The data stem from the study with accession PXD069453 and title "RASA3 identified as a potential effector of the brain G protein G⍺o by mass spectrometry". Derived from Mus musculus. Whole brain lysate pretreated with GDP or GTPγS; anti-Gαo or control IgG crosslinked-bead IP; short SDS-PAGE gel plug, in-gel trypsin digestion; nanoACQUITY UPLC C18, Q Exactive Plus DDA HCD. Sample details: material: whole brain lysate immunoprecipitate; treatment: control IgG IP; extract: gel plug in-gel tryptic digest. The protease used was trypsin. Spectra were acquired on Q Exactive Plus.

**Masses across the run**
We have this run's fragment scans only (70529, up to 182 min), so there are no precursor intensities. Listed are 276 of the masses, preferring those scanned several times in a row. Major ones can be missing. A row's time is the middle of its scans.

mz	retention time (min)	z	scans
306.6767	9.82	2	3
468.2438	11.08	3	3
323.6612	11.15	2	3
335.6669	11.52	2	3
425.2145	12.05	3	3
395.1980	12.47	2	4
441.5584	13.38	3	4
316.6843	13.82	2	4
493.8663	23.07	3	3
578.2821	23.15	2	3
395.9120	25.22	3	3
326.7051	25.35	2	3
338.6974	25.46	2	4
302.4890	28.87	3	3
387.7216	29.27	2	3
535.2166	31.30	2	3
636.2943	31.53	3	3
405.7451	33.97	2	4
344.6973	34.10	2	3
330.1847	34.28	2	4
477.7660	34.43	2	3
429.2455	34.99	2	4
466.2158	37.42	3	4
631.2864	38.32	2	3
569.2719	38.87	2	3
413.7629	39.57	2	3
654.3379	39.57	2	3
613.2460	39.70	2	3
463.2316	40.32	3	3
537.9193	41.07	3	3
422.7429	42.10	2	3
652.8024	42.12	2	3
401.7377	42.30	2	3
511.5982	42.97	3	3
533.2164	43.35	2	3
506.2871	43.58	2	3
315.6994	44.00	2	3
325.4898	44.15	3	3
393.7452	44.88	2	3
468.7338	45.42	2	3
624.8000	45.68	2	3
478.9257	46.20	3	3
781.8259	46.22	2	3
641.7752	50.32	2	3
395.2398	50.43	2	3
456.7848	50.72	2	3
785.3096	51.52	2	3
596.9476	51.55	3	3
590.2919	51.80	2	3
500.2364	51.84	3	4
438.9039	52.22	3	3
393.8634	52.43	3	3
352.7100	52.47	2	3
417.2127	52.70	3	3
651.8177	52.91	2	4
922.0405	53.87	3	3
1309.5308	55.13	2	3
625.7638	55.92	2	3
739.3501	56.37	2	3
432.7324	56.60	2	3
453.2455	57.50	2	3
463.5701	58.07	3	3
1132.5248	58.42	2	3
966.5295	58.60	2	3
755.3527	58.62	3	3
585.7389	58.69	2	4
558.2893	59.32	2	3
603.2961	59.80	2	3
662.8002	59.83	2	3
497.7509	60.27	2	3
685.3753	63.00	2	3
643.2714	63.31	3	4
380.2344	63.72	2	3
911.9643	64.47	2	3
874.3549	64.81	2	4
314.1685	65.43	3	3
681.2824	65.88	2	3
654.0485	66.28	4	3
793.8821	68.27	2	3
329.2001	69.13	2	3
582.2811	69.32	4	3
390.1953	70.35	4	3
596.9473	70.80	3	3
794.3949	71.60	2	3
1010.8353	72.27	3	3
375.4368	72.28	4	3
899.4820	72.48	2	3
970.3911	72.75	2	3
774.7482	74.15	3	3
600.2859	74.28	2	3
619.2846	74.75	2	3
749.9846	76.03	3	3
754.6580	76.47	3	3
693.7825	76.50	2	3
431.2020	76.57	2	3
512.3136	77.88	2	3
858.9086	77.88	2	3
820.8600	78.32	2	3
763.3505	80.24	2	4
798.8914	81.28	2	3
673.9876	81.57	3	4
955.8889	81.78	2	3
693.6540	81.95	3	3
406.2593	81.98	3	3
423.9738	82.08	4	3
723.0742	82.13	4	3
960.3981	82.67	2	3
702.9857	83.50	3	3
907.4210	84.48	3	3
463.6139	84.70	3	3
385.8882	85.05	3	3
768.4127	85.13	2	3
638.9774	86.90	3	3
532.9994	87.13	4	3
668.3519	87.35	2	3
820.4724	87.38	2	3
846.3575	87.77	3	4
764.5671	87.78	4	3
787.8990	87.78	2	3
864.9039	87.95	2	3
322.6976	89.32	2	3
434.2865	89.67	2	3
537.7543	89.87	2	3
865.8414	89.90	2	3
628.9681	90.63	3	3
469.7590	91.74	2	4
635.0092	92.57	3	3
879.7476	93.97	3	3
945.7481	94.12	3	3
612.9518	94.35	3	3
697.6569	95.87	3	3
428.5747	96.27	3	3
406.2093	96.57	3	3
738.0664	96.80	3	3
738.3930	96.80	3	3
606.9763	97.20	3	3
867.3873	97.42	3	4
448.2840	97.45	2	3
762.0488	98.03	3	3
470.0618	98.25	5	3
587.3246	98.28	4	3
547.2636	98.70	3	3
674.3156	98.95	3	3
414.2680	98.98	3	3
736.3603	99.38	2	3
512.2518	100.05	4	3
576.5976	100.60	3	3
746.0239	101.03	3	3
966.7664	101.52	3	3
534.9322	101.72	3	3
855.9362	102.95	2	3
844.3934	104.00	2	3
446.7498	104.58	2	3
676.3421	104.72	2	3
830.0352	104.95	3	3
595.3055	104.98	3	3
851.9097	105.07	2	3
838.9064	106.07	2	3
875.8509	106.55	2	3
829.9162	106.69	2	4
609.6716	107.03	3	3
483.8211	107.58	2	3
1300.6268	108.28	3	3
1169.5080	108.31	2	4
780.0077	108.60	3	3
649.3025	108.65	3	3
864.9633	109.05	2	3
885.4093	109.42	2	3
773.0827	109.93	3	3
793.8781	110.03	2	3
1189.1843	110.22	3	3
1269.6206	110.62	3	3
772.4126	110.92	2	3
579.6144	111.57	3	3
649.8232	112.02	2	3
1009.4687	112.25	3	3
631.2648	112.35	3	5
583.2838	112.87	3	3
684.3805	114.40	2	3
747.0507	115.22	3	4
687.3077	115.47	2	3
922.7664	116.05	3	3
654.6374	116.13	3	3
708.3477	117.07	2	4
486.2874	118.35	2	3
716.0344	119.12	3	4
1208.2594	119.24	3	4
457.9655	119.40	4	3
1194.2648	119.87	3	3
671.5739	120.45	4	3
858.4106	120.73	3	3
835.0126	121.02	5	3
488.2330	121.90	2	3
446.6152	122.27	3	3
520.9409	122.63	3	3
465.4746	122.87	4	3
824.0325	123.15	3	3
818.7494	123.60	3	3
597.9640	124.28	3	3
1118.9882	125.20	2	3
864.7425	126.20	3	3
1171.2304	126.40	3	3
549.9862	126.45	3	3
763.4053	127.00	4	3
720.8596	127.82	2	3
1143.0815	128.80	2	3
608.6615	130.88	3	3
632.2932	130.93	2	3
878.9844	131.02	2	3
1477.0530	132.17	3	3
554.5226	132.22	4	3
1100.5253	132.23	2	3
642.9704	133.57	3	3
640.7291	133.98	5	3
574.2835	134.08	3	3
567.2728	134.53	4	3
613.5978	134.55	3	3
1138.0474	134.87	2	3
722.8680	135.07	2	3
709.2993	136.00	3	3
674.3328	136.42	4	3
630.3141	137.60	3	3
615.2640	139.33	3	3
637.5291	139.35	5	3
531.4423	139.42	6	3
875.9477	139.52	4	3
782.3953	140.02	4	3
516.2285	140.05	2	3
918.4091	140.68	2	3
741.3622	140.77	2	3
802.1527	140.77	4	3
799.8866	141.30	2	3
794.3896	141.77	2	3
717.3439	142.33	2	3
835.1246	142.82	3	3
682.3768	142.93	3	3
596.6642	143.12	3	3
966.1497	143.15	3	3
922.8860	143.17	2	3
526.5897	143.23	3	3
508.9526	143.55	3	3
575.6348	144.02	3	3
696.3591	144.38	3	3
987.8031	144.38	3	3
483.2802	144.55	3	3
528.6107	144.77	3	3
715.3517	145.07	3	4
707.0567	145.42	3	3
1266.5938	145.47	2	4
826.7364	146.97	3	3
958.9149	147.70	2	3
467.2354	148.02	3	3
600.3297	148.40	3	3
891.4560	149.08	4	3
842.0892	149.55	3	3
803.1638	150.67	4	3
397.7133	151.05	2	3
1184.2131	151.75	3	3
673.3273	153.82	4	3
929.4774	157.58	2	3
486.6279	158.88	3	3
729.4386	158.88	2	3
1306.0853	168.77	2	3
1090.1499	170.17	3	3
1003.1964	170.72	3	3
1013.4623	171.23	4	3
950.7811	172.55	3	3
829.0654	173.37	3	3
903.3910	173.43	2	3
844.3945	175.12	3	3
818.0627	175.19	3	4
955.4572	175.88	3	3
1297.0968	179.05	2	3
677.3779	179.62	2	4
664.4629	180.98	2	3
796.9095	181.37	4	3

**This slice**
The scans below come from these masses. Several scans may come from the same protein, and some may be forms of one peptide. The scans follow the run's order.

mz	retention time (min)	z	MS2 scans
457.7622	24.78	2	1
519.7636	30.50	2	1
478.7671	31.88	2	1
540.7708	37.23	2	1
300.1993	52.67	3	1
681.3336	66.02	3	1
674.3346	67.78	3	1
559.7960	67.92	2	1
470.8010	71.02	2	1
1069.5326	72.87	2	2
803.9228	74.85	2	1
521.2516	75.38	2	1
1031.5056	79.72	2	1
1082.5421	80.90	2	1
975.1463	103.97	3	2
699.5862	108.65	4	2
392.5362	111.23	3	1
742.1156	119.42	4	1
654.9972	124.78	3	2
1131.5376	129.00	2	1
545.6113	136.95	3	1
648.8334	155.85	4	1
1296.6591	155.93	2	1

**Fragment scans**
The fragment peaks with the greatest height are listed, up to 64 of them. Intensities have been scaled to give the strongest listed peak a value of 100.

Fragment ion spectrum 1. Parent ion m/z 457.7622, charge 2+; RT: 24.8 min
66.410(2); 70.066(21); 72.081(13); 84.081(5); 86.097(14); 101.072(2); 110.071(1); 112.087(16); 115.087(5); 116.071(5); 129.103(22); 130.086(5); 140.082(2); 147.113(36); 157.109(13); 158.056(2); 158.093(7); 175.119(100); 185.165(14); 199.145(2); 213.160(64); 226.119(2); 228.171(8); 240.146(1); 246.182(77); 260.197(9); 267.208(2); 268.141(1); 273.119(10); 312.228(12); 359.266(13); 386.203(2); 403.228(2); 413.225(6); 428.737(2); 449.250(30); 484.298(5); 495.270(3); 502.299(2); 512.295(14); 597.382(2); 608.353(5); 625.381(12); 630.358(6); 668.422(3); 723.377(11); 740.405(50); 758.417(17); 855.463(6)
Fragment matches: 175.119 -> y1 | 403.228 -> y3 | 502.299 -> y4 | 630.358 -> y5 | 758.417 -> y6 | 413.225 -> b3 | 512.295 -> b4 | 625.381 -> b5 | 740.405 -> b6 | 157.109 -> y1-H2O | 158.093 -> y1-NH3 | 273.119 -> y2-NH3 | 386.203 -> y3-NH3 | 268.141 -> b2-NH3 | 495.270 -> b4-NH3 | 608.353 -> b5-NH3 | 723.377 -> b6-NH3 | 484.298 -> a4 | 597.382 -> a5 | 449.250 -> p-NH3(2+) | 185.165 -> internal VL-CO | 213.160 -> internal VL | 72.081 -> imm(V) | 86.097 -> imm(L/I) | 101.072 -> imm(Q) | 112.087 -> imm(R-NH3)
Likeliest peptide: RQQVLDR
Probability correct: 99%

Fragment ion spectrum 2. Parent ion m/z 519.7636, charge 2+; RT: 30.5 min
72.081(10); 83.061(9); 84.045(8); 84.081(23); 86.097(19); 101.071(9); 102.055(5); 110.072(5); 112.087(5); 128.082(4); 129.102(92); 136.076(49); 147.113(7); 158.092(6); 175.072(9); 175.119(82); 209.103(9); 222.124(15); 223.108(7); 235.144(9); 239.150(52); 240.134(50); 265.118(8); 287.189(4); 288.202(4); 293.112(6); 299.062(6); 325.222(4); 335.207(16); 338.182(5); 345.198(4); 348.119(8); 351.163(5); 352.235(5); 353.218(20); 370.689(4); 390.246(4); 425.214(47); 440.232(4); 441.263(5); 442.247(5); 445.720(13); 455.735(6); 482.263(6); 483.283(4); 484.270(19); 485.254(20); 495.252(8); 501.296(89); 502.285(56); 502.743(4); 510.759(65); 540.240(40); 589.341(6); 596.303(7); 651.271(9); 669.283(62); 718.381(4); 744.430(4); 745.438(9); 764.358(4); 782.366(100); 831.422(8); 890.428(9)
Fragment matches: 175.119 -> y1 | 338.182 -> y2 | 425.214 -> y3 | 540.240 -> y4 | 669.283 -> y5 | 782.366 -> y6 | 455.735 -> y7(2+) | 158.092 -> y1-NH3 | 651.271 -> y5-H2O | 764.358 -> y6-H2O | 239.150 -> b2-H2O | 240.134 -> b2-NH3 | 352.235 -> b3-H2O | 353.218 -> b3-NH3 | 482.263 -> b4-NH3 | 596.303 -> b5-H2O | 101.071 -> a1 | 510.759 -> p-H2O(2+) | 84.045 -> imm(E-H2O) | 84.081 -> imm(K-NH3) | 86.097 -> imm(L/I) | 102.055 -> imm(E) | 112.087 -> imm(R-NH3) | 136.076 -> imm(Y)
Likeliest peptide: QKLEDSYR
Probability correct: 99%

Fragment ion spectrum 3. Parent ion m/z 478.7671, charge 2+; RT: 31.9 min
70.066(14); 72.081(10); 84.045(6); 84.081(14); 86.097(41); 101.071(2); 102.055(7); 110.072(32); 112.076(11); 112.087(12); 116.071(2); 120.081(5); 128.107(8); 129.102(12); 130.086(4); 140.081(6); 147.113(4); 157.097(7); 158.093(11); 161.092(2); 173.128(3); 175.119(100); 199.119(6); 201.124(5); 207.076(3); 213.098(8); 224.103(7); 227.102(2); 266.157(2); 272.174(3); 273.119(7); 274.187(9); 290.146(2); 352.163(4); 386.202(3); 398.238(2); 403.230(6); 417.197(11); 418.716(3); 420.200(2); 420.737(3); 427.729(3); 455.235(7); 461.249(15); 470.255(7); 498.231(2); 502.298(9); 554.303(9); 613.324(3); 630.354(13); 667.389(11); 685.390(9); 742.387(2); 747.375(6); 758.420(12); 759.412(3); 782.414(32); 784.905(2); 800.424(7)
Against scan 1, the neutral mass is about 42.01 Da heavier. The peaks in common include scan 1's y1, y3, y4, y5 and y6. Moved by the same mass: that scan's b3 to 455.235, b4 to 554.303, b5 to 667.389, b6 to 782.414.
Fragment matches: 175.119 -> y1 | 290.146 -> y2 | 403.230 -> y3 | 502.298 -> y4 | 630.354 -> y5 | 758.420 -> y6 | 199.119 -> b1 | 455.235 -> b3 | 554.303 -> b4 | 667.389 -> b5 | 782.414 -> b6 | 158.093 -> y1-NH3 | 273.119 -> y2-NH3 | 386.202 -> y3-NH3 | 613.324 -> y5-NH3 | 470.255 -> p-NH3(2+) | 72.081 -> imm(V) | 84.045 -> imm(Q-NH3) | 86.097 -> imm(L/I) | 101.071 -> imm(Q) | 112.087 -> imm(R-NH3)
Likeliest peptide: [Acetyl]-RQQVLDR
Probability correct: 85%

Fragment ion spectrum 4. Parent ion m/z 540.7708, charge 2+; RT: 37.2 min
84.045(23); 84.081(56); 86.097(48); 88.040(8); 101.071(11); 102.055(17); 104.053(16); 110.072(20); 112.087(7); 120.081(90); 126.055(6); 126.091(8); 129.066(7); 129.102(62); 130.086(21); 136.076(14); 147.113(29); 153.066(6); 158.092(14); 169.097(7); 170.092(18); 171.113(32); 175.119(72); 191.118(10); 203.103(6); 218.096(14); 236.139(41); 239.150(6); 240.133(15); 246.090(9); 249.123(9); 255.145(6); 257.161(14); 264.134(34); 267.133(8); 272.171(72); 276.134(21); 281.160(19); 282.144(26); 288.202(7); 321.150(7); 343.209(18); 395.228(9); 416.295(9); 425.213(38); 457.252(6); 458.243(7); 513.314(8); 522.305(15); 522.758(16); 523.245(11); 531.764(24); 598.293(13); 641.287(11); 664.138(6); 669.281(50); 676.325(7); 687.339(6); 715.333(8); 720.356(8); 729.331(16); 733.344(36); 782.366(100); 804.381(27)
Relative to scan 2, this peptide measures about 42.01 Da heavier. The peaks in common include that scan's y1, y3, y5 and y6.
Fragment matches: 175.119 -> y1 | 425.213 -> y3 | 669.281 -> y5 | 782.366 -> y6 | 158.092 -> y1-NH3 | 321.150 -> y2-NH3 | 281.160 -> b2-H2O | 282.144 -> b2-NH3 | 395.228 -> b3-NH3 | 531.764 -> p-H2O(2+) | 84.045 -> imm(E-H2O) | 84.081 -> imm(K-NH3) | 86.097 -> imm(L/I) | 88.040 -> imm(D) | 101.071 -> imm(Q) | 102.055 -> imm(E) | 112.087 -> imm(R-NH3) | 136.076 -> imm(Y)
Likeliest peptide: [Acetyl]-QKLEDSYR
Probability correct: 85%
Alternatives: QK[Acetyl]LEDSYR 5%
The fragments leave the site open.

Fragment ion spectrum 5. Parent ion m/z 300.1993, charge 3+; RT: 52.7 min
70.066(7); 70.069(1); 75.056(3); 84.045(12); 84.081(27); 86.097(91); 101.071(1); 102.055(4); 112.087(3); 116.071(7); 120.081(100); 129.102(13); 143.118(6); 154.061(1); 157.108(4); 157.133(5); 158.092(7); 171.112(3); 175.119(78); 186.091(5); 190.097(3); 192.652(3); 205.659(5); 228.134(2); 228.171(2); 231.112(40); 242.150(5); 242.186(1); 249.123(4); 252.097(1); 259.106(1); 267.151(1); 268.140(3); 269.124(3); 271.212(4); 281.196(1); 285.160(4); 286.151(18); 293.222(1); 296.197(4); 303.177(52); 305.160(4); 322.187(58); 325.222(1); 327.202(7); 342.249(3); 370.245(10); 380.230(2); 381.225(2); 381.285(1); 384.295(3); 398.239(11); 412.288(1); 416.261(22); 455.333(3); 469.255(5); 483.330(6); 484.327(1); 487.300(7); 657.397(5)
Fragment matches: 175.119 -> y1 | 303.177 -> y2 | 416.261 -> y3 | 487.300 -> y4 | 657.397 -> y6 | 242.186 -> b2 | 412.288 -> b4 | 483.330 -> b5 | 157.108 -> y1-H2O | 158.092 -> y1-NH3 | 286.151 -> y2-NH3 | 281.196 -> b3-H2O | 271.212 -> a3 | 384.295 -> a4 | 455.333 -> a5 | 143.118 -> internal GL-CO | 171.112 -> internal GL | 242.150 -> internal LQ | 370.245 -> internal KGLA | 84.045 -> imm(Q-NH3) | 84.081 -> imm(K-NH3) | 86.097 -> imm(L/I) | 101.071 -> imm(Q) | 112.087 -> imm(R-NH3)
Likeliest peptide: LKGLALQR
Probability correct: 98%

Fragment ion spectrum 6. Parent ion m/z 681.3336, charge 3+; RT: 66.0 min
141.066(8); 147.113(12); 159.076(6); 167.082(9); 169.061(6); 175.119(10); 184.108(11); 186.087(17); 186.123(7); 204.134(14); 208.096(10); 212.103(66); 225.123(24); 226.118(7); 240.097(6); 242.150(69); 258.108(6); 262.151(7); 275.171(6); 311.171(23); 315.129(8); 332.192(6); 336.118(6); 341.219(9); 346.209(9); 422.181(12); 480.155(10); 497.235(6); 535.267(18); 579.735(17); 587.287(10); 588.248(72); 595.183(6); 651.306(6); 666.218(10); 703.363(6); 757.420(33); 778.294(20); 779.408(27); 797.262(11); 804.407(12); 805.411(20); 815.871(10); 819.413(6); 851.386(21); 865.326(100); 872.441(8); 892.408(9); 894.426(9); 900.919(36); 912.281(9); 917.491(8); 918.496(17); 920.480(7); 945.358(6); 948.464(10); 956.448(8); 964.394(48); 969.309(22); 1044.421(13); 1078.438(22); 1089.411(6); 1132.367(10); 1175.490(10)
Fragment matches: 147.113 -> y1 | 204.134 -> y2 | 332.192 -> y3 | 757.420 -> y7 | 894.426 -> y8 | 815.871 -> y14(2+) | 851.386 -> y15(2+) | 900.919 -> y16(2+) | 242.150 -> b2 | 341.219 -> b3 | 186.123 -> y2-H2O | 892.408 -> y16-NH3(2+) | 225.123 -> b2-NH3 | 336.118 -> internal D[Cation:Na]PT
Likeliest peptide: LQVASDENYKDPTNLQGK with a sodium ion in place of a proton (+21.982 Da) (unlocalised)
Probability correct: 40%

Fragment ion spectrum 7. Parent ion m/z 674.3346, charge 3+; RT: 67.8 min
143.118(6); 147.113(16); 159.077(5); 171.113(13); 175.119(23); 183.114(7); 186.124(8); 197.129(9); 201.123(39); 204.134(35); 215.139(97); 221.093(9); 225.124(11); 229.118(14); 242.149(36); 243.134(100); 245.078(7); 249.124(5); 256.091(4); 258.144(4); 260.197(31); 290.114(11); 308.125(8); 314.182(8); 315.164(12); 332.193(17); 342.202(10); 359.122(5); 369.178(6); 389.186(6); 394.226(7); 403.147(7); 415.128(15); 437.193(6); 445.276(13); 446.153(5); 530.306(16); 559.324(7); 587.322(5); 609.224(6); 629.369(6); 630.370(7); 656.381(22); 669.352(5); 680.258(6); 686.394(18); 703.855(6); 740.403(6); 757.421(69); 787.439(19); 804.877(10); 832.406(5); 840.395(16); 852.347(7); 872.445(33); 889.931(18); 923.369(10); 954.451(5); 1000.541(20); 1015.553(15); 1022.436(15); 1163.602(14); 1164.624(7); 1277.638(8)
Fragment matches: 147.113 -> y1 | 204.134 -> y2 | 332.193 -> y3 | 445.276 -> y4 | 559.324 -> y5 | 757.421 -> y7 | 872.445 -> y8 | 1000.541 -> y9 | 1163.602 -> y10 | 1277.638 -> y11 | 703.855 -> y12(2+) | 804.877 -> y14(2+) | 840.395 -> y15(2+) | 889.931 -> y16(2+) | 954.451 -> y17(2+) | 243.134 -> b2 | 342.202 -> b3 | 186.124 -> y2-H2O | 314.182 -> y3-H2O | 315.164 -> y3-NH3 | 225.124 -> b2-H2O | 215.139 -> a2 | 143.118 -> internal VA-CO | 159.077 -> internal AS | 171.113 -> internal VA | 201.123 -> internal Q[Deamidated]V-CO | 229.118 -> internal Q[Deamidated]V | 242.149 -> internal LQ | 245.078 -> internal DE | 258.144 -> internal VAS | 359.122 -> internal DEN | 403.147 -> internal ASDE | 446.153 -> internal SDEN
Likeliest peptide: LQ[Deamidated]VASDENYKDPTNLQGK
Probability correct: 85%
Alternatives: LQVASDENYKDPTNLQGK picked at isotope +1 15%
Deamidation and a 13C precursor both add about 1 Da.

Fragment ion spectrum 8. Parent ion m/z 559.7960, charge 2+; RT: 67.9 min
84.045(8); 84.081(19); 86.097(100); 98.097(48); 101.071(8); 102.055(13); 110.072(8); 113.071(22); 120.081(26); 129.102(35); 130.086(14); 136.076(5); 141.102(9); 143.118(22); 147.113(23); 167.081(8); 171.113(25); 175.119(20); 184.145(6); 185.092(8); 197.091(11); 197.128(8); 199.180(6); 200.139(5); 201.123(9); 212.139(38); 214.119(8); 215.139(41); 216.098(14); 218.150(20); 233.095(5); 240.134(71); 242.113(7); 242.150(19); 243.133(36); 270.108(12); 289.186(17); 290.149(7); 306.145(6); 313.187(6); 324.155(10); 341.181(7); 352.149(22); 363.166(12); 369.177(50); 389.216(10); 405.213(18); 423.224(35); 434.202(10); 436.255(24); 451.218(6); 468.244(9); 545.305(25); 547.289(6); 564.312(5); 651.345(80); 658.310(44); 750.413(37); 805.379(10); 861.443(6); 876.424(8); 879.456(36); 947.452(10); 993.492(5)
Fragment matches: 147.113 -> y1 | 218.150 -> y2 | 289.186 -> y3 | 436.255 -> y4 | 564.312 -> y5 | 651.345 -> y6 | 750.413 -> y7 | 879.456 -> y8 | 993.492 -> y9 | 240.134 -> b2 | 369.177 -> b3 | 468.244 -> b4 | 129.102 -> y1-H2O | 130.086 -> y1-NH3 | 200.139 -> y2-H2O | 201.123 -> y2-NH3 | 547.289 -> y5-NH3 | 861.443 -> y8-H2O | 352.149 -> b3-NH3 | 451.218 -> b4-NH3 | 98.097 -> a1 | 212.139 -> a2 | 341.181 -> a3 | 216.098 -> internal SQ | 290.149 -> internal FAA | 363.166 -> internal SQF | 434.202 -> internal SQFA | 84.045 -> imm(E-H2O) | 84.081 -> imm(K-NH3) | 101.071 -> imm(Q) | 102.055 -> imm(E) | 120.081 -> imm(F)
Likeliest peptide: [Delta:H(2)C(2)]-VNEVSQFAAK
Probability correct: 85%

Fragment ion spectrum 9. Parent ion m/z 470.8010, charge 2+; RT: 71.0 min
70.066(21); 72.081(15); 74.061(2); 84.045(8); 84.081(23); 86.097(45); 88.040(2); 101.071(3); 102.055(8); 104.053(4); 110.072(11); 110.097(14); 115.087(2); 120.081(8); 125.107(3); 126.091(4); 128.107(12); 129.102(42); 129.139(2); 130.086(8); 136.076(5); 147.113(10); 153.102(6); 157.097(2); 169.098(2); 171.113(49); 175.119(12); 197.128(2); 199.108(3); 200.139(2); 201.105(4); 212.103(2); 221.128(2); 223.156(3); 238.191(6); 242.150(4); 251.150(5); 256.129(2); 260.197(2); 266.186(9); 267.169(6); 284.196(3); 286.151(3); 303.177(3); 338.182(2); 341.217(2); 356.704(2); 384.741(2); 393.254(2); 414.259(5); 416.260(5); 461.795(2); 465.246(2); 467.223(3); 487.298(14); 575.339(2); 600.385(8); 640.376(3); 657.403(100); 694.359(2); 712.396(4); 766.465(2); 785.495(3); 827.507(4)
Compared with scan 5, the neutral mass is about 42.01 Da heavier. Recurring here: scan 5's y1, y2, y3, y4 and y6. Shifted by that mass: scan 5's b2 to 284.196.
Fragment matches: 175.119 -> y1 | 303.177 -> y2 | 416.260 -> y3 | 487.298 -> y4 | 600.385 -> y5 | 657.403 -> y6 | 785.495 -> y7 | 393.254 -> y7(2+) | 284.196 -> b2 | 341.217 -> b3 | 286.151 -> y2-NH3 | 640.376 -> y6-NH3 | 384.741 -> y7-NH3(2+) | 266.186 -> b2-H2O | 267.169 -> b2-NH3 | 128.107 -> a1 | 461.795 -> p-H2O(2+) | 171.113 -> internal GL | 242.150 -> internal LQ | 84.045 -> imm(Q-NH3) | 84.081 -> imm(K-NH3) | 86.097 -> imm(L/I) | 101.071 -> imm(Q)
Likeliest peptide: [Acetyl]-LKGLALQR
Probability correct: 75%
Alternatives: LK[Acetyl]GLALQR 15%
The fragments leave the site open.

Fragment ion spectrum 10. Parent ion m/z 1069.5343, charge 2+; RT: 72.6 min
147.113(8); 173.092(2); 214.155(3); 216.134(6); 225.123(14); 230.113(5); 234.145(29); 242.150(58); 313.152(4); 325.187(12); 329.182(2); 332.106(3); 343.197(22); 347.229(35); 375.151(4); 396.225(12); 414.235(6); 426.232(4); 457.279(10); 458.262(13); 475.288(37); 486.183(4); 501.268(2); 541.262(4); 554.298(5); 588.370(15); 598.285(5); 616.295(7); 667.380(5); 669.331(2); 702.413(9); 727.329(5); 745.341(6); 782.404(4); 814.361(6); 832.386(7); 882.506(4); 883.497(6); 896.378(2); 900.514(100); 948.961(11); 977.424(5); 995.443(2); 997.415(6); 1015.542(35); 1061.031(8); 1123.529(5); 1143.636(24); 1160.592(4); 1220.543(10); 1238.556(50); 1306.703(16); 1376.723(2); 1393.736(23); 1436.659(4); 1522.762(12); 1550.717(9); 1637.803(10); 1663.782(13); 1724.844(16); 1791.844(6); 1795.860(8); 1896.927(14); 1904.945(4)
Fragment matches: 147.113 -> y1 | 234.145 -> y2 | 347.229 -> y3 | 475.288 -> y4 | 588.370 -> y5 | 702.413 -> y6 | 900.514 -> y8 | 1015.542 -> y9 | 1143.636 -> y10 | 1306.703 -> y11 | 1393.736 -> y12 | 1522.762 -> y13 | 1637.803 -> y14 | 1724.844 -> y15 | 1795.860 -> y16 | 1896.927 -> y17 | 948.961 -> y17(2+) | 242.150 -> b2 | 343.197 -> b3 | 414.235 -> b4 | 501.268 -> b5 | 616.295 -> b6 | 745.341 -> b7 | 995.443 -> b9 | 1123.529 -> b10 | 1238.556 -> b11 | 1436.659 -> b13 | 1663.782 -> b15 | 832.386 -> b15(2+) | 1791.844 -> b16 | 1904.945 -> b17 | 216.134 -> y2-H2O | 457.279 -> y4-H2O | 458.262 -> y4-NH3 | 882.506 -> y8-H2O | 883.497 -> y8-NH3 | 225.123 -> b2-NH3 | 325.187 -> b3-H2O | 396.225 -> b4-H2O | 598.285 -> b6-H2O | 727.329 -> b7-H2O | 814.361 -> b8-H2O | 977.424 -> b9-H2O | 1220.543 -> b11-H2O | 214.155 -> a2 | 1061.031 -> p-NH3(2+) | 173.092 -> internal TA | 230.113 -> internal QT | 313.152 -> internal PTN | 329.182 -> internal TNI | 375.151 -> internal TASD | 426.232 -> internal PTNI | 554.298 -> internal PTNIQ | 667.380 -> internal PTNIQL
Likeliest peptide: LQTASDESYKDPTNIQLSK
Probability correct: 99%

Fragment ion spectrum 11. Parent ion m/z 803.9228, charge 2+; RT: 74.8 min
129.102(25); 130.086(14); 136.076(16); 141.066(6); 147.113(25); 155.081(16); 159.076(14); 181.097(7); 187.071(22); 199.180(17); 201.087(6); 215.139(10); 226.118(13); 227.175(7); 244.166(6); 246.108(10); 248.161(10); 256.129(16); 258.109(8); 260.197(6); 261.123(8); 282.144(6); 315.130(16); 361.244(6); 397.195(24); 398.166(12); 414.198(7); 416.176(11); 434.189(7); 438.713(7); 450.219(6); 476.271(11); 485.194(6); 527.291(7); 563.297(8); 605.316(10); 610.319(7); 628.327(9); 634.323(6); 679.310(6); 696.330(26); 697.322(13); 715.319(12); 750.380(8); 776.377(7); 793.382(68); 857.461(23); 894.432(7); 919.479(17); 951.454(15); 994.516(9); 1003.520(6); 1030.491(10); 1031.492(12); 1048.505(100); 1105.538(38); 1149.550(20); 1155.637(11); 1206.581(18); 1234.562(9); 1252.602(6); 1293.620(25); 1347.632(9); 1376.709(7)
Fragment matches: 147.113 -> y1 | 260.197 -> y2 | 857.461 -> y7 | 994.516 -> y8 | 1252.602 -> y10 | 227.175 -> b2 | 750.380 -> b6 | 1234.562 -> b10 | 1347.632 -> b11 | 129.102 -> y1-H2O | 130.086 -> y1-NH3 | 199.180 -> a2
Likeliest peptide: LIQEQ[Deamidated]HPEEELIK
Probability correct: 90%
Alternatives: LIQ[Deamidated]EQHPEEELIK 5%
The fragments leave the site open.

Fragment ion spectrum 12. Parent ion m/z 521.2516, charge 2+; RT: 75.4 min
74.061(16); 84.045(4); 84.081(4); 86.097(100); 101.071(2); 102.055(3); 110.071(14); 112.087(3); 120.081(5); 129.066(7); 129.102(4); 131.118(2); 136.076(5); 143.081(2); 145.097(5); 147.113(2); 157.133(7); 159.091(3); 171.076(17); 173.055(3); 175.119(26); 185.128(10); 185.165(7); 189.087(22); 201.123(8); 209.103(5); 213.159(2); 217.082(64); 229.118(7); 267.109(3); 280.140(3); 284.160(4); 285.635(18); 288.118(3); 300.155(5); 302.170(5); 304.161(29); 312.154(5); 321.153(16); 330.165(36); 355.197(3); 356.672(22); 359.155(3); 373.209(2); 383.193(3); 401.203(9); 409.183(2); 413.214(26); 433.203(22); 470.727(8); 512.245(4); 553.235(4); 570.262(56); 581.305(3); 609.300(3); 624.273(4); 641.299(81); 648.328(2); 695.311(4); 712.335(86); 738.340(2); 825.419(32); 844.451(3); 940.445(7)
Fragment matches: 175.119 -> y1 | 304.161 -> y2 | 433.203 -> y3 | 570.262 -> y4 | 285.635 -> y4(2+) | 641.299 -> y5 | 321.153 -> y5(2+) | 712.335 -> y6 | 356.672 -> y6(2+) | 825.419 -> y7 | 413.214 -> y7(2+) | 940.445 -> y8 | 470.727 -> y8(2+) | 217.082 -> b2 | 330.165 -> b3 | 401.203 -> b4 | 609.300 -> b6 | 738.340 -> b7 | 553.235 -> y4-NH3 | 624.273 -> y5-NH3 | 695.311 -> y6-NH3 | 312.154 -> b3-H2O | 383.193 -> b4-H2O | 74.061 -> a1 | 189.087 -> a2 | 302.170 -> a3 | 373.209 -> a4 | 581.305 -> a6 | 512.245 -> p-H2O(2+) | 143.081 -> internal AA | 157.133 -> internal LA-CO | 185.128 -> internal LA | 201.123 -> internal DL-CO | 209.103 -> internal AH | 229.118 -> internal DL | 267.109 -> internal HE | 280.140 -> internal AAH | 300.155 -> internal DLA | 409.183 -> internal AAHE | 84.045 -> imm(E-H2O) | 86.097 -> imm(L/I) | 102.055 -> imm(E) | 110.071 -> imm(H) | 112.087 -> imm(R-NH3)
Likeliest peptide: TDLAAHEER
Probability correct: 99%

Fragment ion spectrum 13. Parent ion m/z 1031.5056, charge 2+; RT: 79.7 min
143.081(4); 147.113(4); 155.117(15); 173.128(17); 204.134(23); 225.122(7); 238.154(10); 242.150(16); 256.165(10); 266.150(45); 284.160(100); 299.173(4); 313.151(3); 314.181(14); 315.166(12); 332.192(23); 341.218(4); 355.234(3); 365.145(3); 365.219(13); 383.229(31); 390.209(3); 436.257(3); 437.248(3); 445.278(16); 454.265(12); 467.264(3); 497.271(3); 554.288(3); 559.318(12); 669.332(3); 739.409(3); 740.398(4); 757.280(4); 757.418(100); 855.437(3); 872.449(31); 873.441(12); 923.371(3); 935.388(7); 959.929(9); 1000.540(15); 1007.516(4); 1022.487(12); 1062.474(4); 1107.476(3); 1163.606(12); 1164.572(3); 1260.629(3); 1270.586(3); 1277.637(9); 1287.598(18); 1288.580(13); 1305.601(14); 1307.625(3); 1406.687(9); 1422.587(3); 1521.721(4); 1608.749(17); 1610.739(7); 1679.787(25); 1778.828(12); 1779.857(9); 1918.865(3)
Relative to scan 7, the neutral mass is about 41.01 Da heavier. The peaks in common include that scan's y3, y4, y5, y7, y8, y9, y10 and y11.
Fragment matches: 147.113 -> y1 | 204.134 -> y2 | 332.192 -> y3 | 445.278 -> y4 | 559.318 -> y5 | 757.418 -> y7 | 872.449 -> y8 | 1000.540 -> y9 | 1163.606 -> y10 | 1277.637 -> y11 | 1406.687 -> y12 | 1521.721 -> y13 | 1608.749 -> y14 | 1679.787 -> y15 | 284.160 -> b2 | 383.229 -> b3 | 454.265 -> b4 | 1062.474 -> b9 | 1305.601 -> b11 | 314.181 -> y3-H2O | 315.166 -> y3-NH3 | 739.409 -> y7-H2O | 740.398 -> y7-NH3 | 1260.629 -> y11-NH3 | 266.150 -> b2-H2O | 365.219 -> b3-H2O | 436.257 -> b4-H2O | 256.165 -> a2 | 355.234 -> a3 | 242.150 -> internal LQ | 299.173 -> internal QVA | 313.151 -> internal PTN
Likeliest peptide: [Acetyl]-LQVASDENYKDPTNLQGK
Probability correct: 70%

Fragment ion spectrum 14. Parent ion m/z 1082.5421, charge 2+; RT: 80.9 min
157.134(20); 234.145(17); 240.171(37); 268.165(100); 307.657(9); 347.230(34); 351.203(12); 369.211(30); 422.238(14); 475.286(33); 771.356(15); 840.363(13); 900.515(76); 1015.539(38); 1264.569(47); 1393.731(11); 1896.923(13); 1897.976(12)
Fragment matches: 234.145 -> y2 | 347.230 -> y3 | 475.286 -> y4 | 900.515 -> y8 | 1015.539 -> y9 | 1393.731 -> y12 | 1896.923 -> y17 | 268.165 -> b2 | 369.211 -> b3 | 771.356 -> b7 | 1264.569 -> b11 | 351.203 -> b3-H2O | 422.238 -> b4-H2O | 840.363 -> b8-H2O | 240.171 -> a2
Likeliest peptide: [Delta:H(2)C(2)]-LQTASDESYKDPTNIQLSK
Probability correct: 40%

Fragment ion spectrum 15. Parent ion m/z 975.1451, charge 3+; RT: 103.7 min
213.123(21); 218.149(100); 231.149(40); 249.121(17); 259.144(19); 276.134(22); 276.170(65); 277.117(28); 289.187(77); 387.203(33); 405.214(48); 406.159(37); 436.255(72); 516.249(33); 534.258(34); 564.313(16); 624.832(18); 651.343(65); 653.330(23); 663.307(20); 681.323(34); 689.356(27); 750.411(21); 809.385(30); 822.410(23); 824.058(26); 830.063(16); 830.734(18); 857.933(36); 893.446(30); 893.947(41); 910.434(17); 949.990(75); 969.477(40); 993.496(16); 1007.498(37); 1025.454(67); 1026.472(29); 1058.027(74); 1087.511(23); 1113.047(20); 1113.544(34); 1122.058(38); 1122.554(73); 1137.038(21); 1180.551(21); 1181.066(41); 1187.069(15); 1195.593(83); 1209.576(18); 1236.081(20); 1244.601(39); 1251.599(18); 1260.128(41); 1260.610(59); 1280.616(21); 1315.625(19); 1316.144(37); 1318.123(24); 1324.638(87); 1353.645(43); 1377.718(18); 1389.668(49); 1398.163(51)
Compared with scan 8, the neutral mass is about 1804.84 Da heavier. Recurring here: that scan's y2, y3, y4, y5, y6, y7 and y9.
Fragment matches: 218.149 -> y2 | 289.187 -> y3 | 436.255 -> y4 | 564.313 -> y5 | 651.343 -> y6 | 750.411 -> y7 | 993.496 -> y9 | 624.832 -> y11(2+) | 1377.718 -> y12 | 689.356 -> y12(2+) | 822.410 -> y14(2+) | 857.933 -> y15(2+) | 893.446 -> y16(2+) | 949.990 -> y17(2+) | 1007.498 -> y18(2+) | 1058.027 -> y19(2+) | 1122.058 -> y20(2+) | 1195.593 -> y21(2+) | 1260.128 -> y22(2+) | 1324.638 -> y23(2+) | 1398.163 -> y24(2+) | 276.170 -> b2 | 405.214 -> b3 | 534.258 -> b4 | 681.323 -> b5 | 809.385 -> b6 | 910.434 -> b7 | 1025.454 -> b8 | 1209.576 -> b10 | 1280.616 -> b11 | 1087.511 -> b18(2+) | 1137.038 -> b19(2+) | 1180.551 -> b20(2+) | 1244.601 -> b21(2+) | 1318.123 -> b22(2+) | 1353.645 -> b23(2+) | 1113.047 -> y20-H2O(2+) | 1113.544 -> y20-NH3(2+) | 1187.069 -> y21-NH3(2+) | 1251.599 -> y22-NH3(2+) | 1315.625 -> y23-H2O(2+) | 1389.668 -> y24-NH3(2+) | 259.144 -> b2-NH3 | 387.203 -> b3-H2O | 516.249 -> b4-H2O | 663.307 -> b5-H2O | 1236.081 -> b21-NH3(2+) | 653.330 -> a5 | 969.477 -> p-NH3(3+) | 249.121 -> internal FE-CO | 276.134 -> internal FQ | 277.117 -> internal FE | 406.159 -> internal FEE | 893.947 -> y16(2+) 13C | 1122.554 -> y20(2+) 13C
Likeliest peptide: KFEEFQTDLAAHEERVNEVSQFAAK
Probability correct: 99%

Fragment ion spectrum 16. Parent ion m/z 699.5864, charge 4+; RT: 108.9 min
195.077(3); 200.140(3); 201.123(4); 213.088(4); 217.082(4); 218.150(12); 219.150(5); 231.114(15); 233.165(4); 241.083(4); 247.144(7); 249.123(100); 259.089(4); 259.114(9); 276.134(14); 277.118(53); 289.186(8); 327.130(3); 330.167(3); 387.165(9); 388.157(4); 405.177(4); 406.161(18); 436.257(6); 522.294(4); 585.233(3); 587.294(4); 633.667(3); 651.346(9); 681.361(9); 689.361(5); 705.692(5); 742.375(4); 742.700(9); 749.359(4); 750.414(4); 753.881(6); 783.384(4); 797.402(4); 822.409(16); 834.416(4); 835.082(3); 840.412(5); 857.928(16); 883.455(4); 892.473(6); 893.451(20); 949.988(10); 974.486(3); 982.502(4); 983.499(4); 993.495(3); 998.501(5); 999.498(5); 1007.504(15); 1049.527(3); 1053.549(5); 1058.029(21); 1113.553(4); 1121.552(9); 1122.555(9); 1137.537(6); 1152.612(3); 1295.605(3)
Against scan 15, this peptide measures about 128.10 Da lighter. The peaks in common include that scan's y9, y12(2+), y14(2+), y15(2+), y16(2+), y17(2+), y18(2+) and y19(2+). Moved by the same mass: scan 15's b3 to 277.118 (b2 here), b4 to 406.161 (b3 here).
Fragment matches: 218.150 -> y2 | 289.186 -> y3 | 436.257 -> y4 | 651.346 -> y6 | 750.414 -> y7 | 993.495 -> y9 | 689.361 -> y12(2+) | 753.881 -> y13(2+) | 822.409 -> y14(2+) | 857.928 -> y15(2+) | 893.451 -> y16(2+) | 949.988 -> y17(2+) | 633.667 -> y17(3+) | 1007.504 -> y18(2+) | 1058.029 -> y19(2+) | 705.692 -> y19(3+) | 797.402 -> y21(3+) | 840.412 -> y22(3+) | 277.118 -> b2 | 406.161 -> b3 | 200.140 -> y2-H2O | 201.123 -> y2-NH3 | 998.501 -> y18-H2O(2+) | 1113.553 -> y20-NH3(2+) | 249.123 -> a2 | 217.082 -> internal TD | 276.134 -> internal FQ | 330.167 -> internal TDL | 387.165 -> internal EFQ-H2O | 405.177 -> internal EFQ
Likeliest peptide: FEEFQTDLAAHEERVNEVSQFAAK
Probability correct: 99%

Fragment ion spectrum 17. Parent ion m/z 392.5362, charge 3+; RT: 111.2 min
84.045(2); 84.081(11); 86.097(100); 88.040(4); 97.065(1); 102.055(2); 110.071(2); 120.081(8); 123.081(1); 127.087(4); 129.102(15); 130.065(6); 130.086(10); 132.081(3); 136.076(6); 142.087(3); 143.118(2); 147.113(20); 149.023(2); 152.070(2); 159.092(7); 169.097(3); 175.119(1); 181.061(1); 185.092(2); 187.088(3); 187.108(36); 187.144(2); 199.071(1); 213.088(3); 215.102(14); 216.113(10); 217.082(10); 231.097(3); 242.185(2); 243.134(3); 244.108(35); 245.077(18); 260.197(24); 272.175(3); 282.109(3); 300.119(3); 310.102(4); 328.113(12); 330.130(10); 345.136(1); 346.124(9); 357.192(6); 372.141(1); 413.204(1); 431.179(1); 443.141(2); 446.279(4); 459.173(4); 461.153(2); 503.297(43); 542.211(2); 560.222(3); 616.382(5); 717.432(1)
Fragment matches: 147.113 -> y1 | 260.197 -> y2 | 446.279 -> y3 | 503.297 -> y4 | 616.382 -> y5 | 717.432 -> y6 | 215.102 -> b2 | 330.130 -> b3 | 459.173 -> b4 | 560.222 -> b5 | 129.102 -> y1-H2O | 130.086 -> y1-NH3 | 242.185 -> y2-H2O | 542.211 -> b5-H2O | 88.040 -> a1 | 187.108 -> a2 | 431.179 -> a4 | 213.088 -> internal ET-H2O | 216.113 -> internal GW-CO | 217.082 -> internal DE-CO | 231.097 -> internal ET | 244.108 -> internal GW | 245.077 -> internal DE | 328.113 -> internal DET-H2O | 346.124 -> internal DET | 357.192 -> internal IGW | 84.045 -> imm(E-H2O) | 84.081 -> imm(K-NH3) | 86.097 -> imm(L/I) | 102.055 -> imm(E) | 159.092 -> imm(W)
Likeliest peptide: DVDETIGWIK
Probability correct: 99%

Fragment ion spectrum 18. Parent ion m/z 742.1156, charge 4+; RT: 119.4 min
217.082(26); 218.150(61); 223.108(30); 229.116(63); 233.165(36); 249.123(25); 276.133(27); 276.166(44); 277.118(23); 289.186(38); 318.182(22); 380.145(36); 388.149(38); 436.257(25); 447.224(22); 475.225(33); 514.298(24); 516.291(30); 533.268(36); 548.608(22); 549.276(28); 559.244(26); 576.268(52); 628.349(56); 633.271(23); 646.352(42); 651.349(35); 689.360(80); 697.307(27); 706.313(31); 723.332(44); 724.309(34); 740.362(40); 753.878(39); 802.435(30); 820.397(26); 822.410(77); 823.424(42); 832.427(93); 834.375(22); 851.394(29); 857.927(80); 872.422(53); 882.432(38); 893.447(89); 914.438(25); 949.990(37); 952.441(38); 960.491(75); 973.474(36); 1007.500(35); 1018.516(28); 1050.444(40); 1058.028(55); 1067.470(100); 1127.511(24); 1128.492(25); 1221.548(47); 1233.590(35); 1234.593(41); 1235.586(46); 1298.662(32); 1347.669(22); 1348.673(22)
Compared with scan 15, the neutral mass is about 42.02 Da heavier. Recurring here: scan 15's y6, y12(2+), y14(2+), y15(2+), y16(2+), y17(2+), y18(2+) and y19(2+). Moved by the same mass: scan 15's b2 to 318.182, b3 to 447.224, b4 to 576.268, b5 to 723.332, b6 to 851.394.
Fragment matches: 218.150 -> y2 | 289.186 -> y3 | 436.257 -> y4 | 651.349 -> y6 | 689.360 -> y12(2+) | 753.878 -> y13(2+) | 822.410 -> y14(2+) | 548.608 -> y14(3+) | 857.927 -> y15(2+) | 893.447 -> y16(2+) | 949.990 -> y17(2+) | 1007.500 -> y18(2+) | 1058.028 -> y19(2+) | 318.182 -> b2 | 447.224 -> b3 | 576.268 -> b4 | 723.332 -> b5 | 851.394 -> b6 | 952.441 -> b7 | 1067.470 -> b8 | 559.244 -> b4-NH3 | 706.313 -> b5-NH3 | 834.375 -> b6-NH3 | 1050.444 -> b8-NH3 | 1233.590 -> b10-H2O | 217.082 -> internal TD | 249.123 -> internal FE-CO | 276.133 -> internal FQ | 277.118 -> internal FE | 1234.593 -> b10-H2O 13C | 1235.586 -> b10-H2O 13C2
Likeliest peptide: [Acetyl]-KFEEFQTDLAAHEERVNEVSQFAAK
Probability correct: 80%

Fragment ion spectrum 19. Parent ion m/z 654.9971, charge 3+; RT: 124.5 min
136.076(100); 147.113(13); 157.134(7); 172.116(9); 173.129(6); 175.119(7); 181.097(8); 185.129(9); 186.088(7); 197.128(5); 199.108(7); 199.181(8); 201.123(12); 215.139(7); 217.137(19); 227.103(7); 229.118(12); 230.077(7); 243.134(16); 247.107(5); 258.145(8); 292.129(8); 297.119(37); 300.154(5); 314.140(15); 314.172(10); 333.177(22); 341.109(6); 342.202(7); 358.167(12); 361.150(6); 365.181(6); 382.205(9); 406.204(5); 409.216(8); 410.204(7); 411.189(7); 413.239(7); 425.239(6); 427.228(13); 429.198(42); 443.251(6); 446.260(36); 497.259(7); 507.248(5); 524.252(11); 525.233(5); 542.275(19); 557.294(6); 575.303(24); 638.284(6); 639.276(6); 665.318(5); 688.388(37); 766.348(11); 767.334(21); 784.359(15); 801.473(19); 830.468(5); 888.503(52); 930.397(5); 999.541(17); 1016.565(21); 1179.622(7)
Fragment matches: 147.113 -> y1 | 333.177 -> y3 | 446.260 -> y4 | 575.303 -> y5 | 688.388 -> y6 | 801.473 -> y7 | 888.503 -> y8 | 1016.565 -> y9 | 1179.622 -> y10 | 186.088 -> b2 | 427.228 -> b4 | 784.359 -> b7 | 258.145 -> y2-H2O | 557.294 -> y5-H2O | 999.541 -> y9-NH3 | 297.119 -> b3-NH3 | 409.216 -> b4-H2O | 410.204 -> b4-NH3 | 524.252 -> b5-H2O | 525.233 -> b5-NH3 | 638.284 -> b6-H2O | 639.276 -> b6-NH3 | 766.348 -> b7-H2O | 767.334 -> b7-NH3 | 930.397 -> b8-NH3 | 173.129 -> internal SL-CO | 201.123 -> internal SL | 215.139 -> internal LE-CO | 229.118 -> internal ID | 230.077 -> internal DN | 243.134 -> internal LE | 292.129 -> internal QY | 300.154 -> internal ELG | 413.239 -> internal LELG | 429.198 -> internal ELGE | 443.251 -> internal SLLE | 136.076 -> imm(Y)
Likeliest peptide: QGQIDNQYQSLLELGEK
Probability correct: 99%

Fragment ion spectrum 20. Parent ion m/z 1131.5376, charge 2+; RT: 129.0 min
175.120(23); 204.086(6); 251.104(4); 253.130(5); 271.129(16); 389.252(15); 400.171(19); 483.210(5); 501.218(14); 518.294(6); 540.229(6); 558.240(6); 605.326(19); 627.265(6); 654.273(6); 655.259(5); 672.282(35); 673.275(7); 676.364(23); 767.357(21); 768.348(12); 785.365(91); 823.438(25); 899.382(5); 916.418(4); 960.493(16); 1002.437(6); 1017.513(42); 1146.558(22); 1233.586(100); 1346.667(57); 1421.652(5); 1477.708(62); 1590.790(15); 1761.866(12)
Fragment matches: 175.120 -> y1 | 389.252 -> y3 | 518.294 -> y4 | 605.326 -> y5 | 676.364 -> y6 | 823.438 -> y7 | 960.493 -> y8 | 1017.513 -> y9 | 1146.558 -> y10 | 1233.586 -> y11 | 1346.667 -> y12 | 1477.708 -> y13 | 1590.790 -> y14 | 1761.866 -> y16 | 271.129 -> b2 | 400.171 -> b3 | 501.218 -> b4 | 558.240 -> b5 | 672.282 -> b6 | 785.365 -> b7 | 916.418 -> b8 | 483.210 -> b4-H2O | 540.229 -> b5-H2O | 654.273 -> b6-H2O | 655.259 -> b6-NH3 | 767.357 -> b7-H2O | 768.348 -> b7-NH3 | 899.382 -> b8-NH3 | 1421.652 -> b13-H2O
Likeliest peptide: [Acetyl]-LDETGNLMISEGHFASETIR
Probability correct: 80%

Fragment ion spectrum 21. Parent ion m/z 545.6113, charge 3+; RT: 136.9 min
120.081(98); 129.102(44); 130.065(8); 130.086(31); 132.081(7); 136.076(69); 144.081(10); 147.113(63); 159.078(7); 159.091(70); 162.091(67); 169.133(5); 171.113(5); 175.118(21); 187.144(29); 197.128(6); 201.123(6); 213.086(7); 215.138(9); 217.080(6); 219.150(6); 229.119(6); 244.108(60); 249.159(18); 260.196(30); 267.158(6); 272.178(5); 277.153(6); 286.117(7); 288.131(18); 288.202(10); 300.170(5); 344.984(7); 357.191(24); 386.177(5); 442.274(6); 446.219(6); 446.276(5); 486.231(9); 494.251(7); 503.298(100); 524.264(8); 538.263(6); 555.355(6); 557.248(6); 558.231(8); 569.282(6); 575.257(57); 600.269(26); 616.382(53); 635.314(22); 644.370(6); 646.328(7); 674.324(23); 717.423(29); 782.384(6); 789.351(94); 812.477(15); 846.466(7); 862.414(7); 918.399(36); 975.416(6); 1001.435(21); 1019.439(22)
Relative to scan 17, the neutral mass is about 459.23 Da heavier. Recurring here: that scan's y1, y2, y3, y4, y5 and y6. Moved by the same mass: that scan's b2 to 674.324 (b5 here), b3 to 789.351 (b6 here), b4 to 918.399 (b7 here), b5 to 1019.439 (b8 here).
Fragment matches: 147.113 -> y1 | 260.196 -> y2 | 446.276 -> y3 | 503.298 -> y4 | 616.382 -> y5 | 717.423 -> y6 | 846.466 -> y7 | 575.257 -> b4 | 288.131 -> b4(2+) | 674.324 -> b5 | 789.351 -> b6 | 918.399 -> b7 | 1019.439 -> b8 | 129.102 -> y1-H2O | 130.086 -> y1-NH3 | 286.117 -> b2-H2O | 557.248 -> b4-H2O | 558.231 -> b4-NH3 | 386.177 -> b6-H2O(2+) | 1001.435 -> b8-H2O | 162.091 -> a1 | 646.328 -> a5 | 171.113 -> internal IG | 187.144 -> internal TI-CO | 197.128 -> internal TI-H2O | 215.138 -> internal TI | 244.108 -> internal GW | 272.178 -> internal WI-CO | 300.170 -> internal WI | 357.191 -> internal IGW | 486.231 -> internal RDVD | 120.081 -> imm(F) | 159.091 -> imm(W)
Likeliest peptide: [Acetyl]-FNRDVDETIGWIK
Probability correct: 80%

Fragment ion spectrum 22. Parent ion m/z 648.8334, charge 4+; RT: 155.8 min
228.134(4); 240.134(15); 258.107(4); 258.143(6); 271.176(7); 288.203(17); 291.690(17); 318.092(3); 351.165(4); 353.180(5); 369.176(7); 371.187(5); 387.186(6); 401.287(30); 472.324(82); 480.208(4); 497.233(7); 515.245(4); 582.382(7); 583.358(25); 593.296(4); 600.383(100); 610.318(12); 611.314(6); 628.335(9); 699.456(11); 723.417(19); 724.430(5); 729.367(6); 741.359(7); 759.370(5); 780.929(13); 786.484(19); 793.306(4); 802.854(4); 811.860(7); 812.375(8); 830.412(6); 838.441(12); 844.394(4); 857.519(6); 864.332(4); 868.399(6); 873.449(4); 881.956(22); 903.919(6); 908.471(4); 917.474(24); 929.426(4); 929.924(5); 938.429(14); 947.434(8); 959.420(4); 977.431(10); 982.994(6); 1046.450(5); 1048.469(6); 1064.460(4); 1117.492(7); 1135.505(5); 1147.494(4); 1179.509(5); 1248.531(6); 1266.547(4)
Fragment matches: 288.203 -> y2 | 401.287 -> y3 | 472.324 -> y4 | 600.383 -> y5 | 699.456 -> y6 | 786.484 -> y7 | 857.519 -> y8 | 723.417 -> y13(2+) | 780.929 -> y14(2+) | 838.441 -> y15(2+) | 881.956 -> y16(2+) | 917.474 -> y17(2+) | 982.994 -> y18(2+) | 258.143 -> b2 | 387.186 -> b3 | 515.245 -> b4 | 628.335 -> b5 | 759.370 -> b6 | 830.412 -> b7 | 1147.494 -> b10 | 811.860 -> b14(2+) | 868.399 -> b15(2+) | 903.919 -> b16(2+) | 947.434 -> b17(2+) | 271.176 -> y2-NH3 | 583.358 -> y5-NH3 | 873.449 -> y16-NH3(2+) | 908.471 -> y17-H2O(2+) | 240.134 -> b2-H2O | 369.176 -> b3-H2O | 497.233 -> b4-H2O | 610.318 -> b5-H2O | 741.359 -> b6-H2O | 371.187 -> b6-H2O(2+) | 802.854 -> b14-H2O(2+) | 938.429 -> b17-H2O(2+) | 228.134 -> internal VQ | 258.107 -> internal EQ | 318.092 -> internal SDD
Likeliest peptide: EKEQLMASDDFGRDLASVQALLR
Probability correct: 99%

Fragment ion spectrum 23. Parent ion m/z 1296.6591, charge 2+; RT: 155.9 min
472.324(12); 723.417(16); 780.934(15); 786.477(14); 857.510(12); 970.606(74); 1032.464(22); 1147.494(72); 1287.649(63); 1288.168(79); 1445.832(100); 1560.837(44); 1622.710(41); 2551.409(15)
Same neutral mass as scan 22, in a different charge state and at about the same time. Shared peaks include that scan's b10, y4, y7, y8, y13(2+) and y14(2+).
Fragment matches: 472.324 -> y4 | 786.477 -> y7 | 857.510 -> y8 | 970.606 -> y9 | 1445.832 -> y13 | 723.417 -> y13(2+) | 1560.837 -> y14 | 780.934 -> y14(2+) | 1032.464 -> b9 | 1147.494 -> b10 | 1622.710 -> b14 | 1287.649 -> p-H2O(2+) | 1288.168 -> p-NH3(2+)
Likeliest peptide: EKEQLMASDDFGRDLASVQALLR
Probability correct: 90%

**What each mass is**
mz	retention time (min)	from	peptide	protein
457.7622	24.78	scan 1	RQQVLDR	Sptan1
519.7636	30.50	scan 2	QKLEDSYR	Sptan1
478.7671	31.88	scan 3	[Acetyl]-RQQVLDR	Sptan1
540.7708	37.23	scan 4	[Acetyl]-QKLEDSYR (site uncertain)	Sptan1
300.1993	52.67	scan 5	LKGLALQR	Sptan1
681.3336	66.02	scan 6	LQVASDENYKDPTNLQGK with a sodium ion in place of a proton (+21.982 Da) (unlocalised) (only a guess)	Sptan1, if the peptide is right
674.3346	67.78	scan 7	LQ[Deamidated]VASDENYKDPTNLQGK	Sptan1
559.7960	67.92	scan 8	[Delta:H(2)C(2)]-VNEVSQFAAK	Sptan1
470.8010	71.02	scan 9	[Acetyl]-LKGLALQR (site uncertain)	Sptan1
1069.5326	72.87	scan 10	LQTASDESYKDPTNIQLSK	a variant or close relative of Sptan1
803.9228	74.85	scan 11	LIQEQ[Deamidated]HPEEELIK (site uncertain)	Sptan1
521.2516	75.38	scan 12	TDLAAHEER	Sptan1
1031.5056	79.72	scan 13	[Acetyl]-LQVASDENYKDPTNLQGK (uncertain)	Sptan1, if the peptide is right
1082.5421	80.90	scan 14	[Delta:H(2)C(2)]-LQTASDESYKDPTNIQLSK (only a guess)	a variant or close relative of Sptan1, if the peptide is right
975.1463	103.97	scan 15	KFEEFQTDLAAHEERVNEVSQFAAK	Sptan1
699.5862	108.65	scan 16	FEEFQTDLAAHEERVNEVSQFAAK	Sptan1
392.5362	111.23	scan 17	DVDETIGWIK	Sptan1
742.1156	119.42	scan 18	[Acetyl]-KFEEFQTDLAAHEERVNEVSQFAAK (uncertain)	Sptan1, if the peptide is right
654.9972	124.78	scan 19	QGQIDNQYQSLLELGEK	a variant or close relative of Sptan1
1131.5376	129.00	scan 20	[Acetyl]-LDETGNLMISEGHFASETIR (uncertain)	Sptan1, if the peptide is right
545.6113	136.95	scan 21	[Acetyl]-FNRDVDETIGWIK (uncertain)	Sptan1, if the peptide is right
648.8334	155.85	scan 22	EKEQLMASDDFGRDLASVQALLR	Sptan1
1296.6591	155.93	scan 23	EKEQLMASDDFGRDLASVQALLR	Sptan1

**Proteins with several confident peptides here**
- Scans 1, 2, 3, 4, 5, 7, 8, 9, 10, 11, 12, 15, 16, 17, 19, 22 and 23: 13 peptides of Spectrin alpha chain, non-erythrocytic 1 (Sptan1, P16546) or of its close relatives. Scans 6, 13, 14, 18, 20 and 21 may belong here too.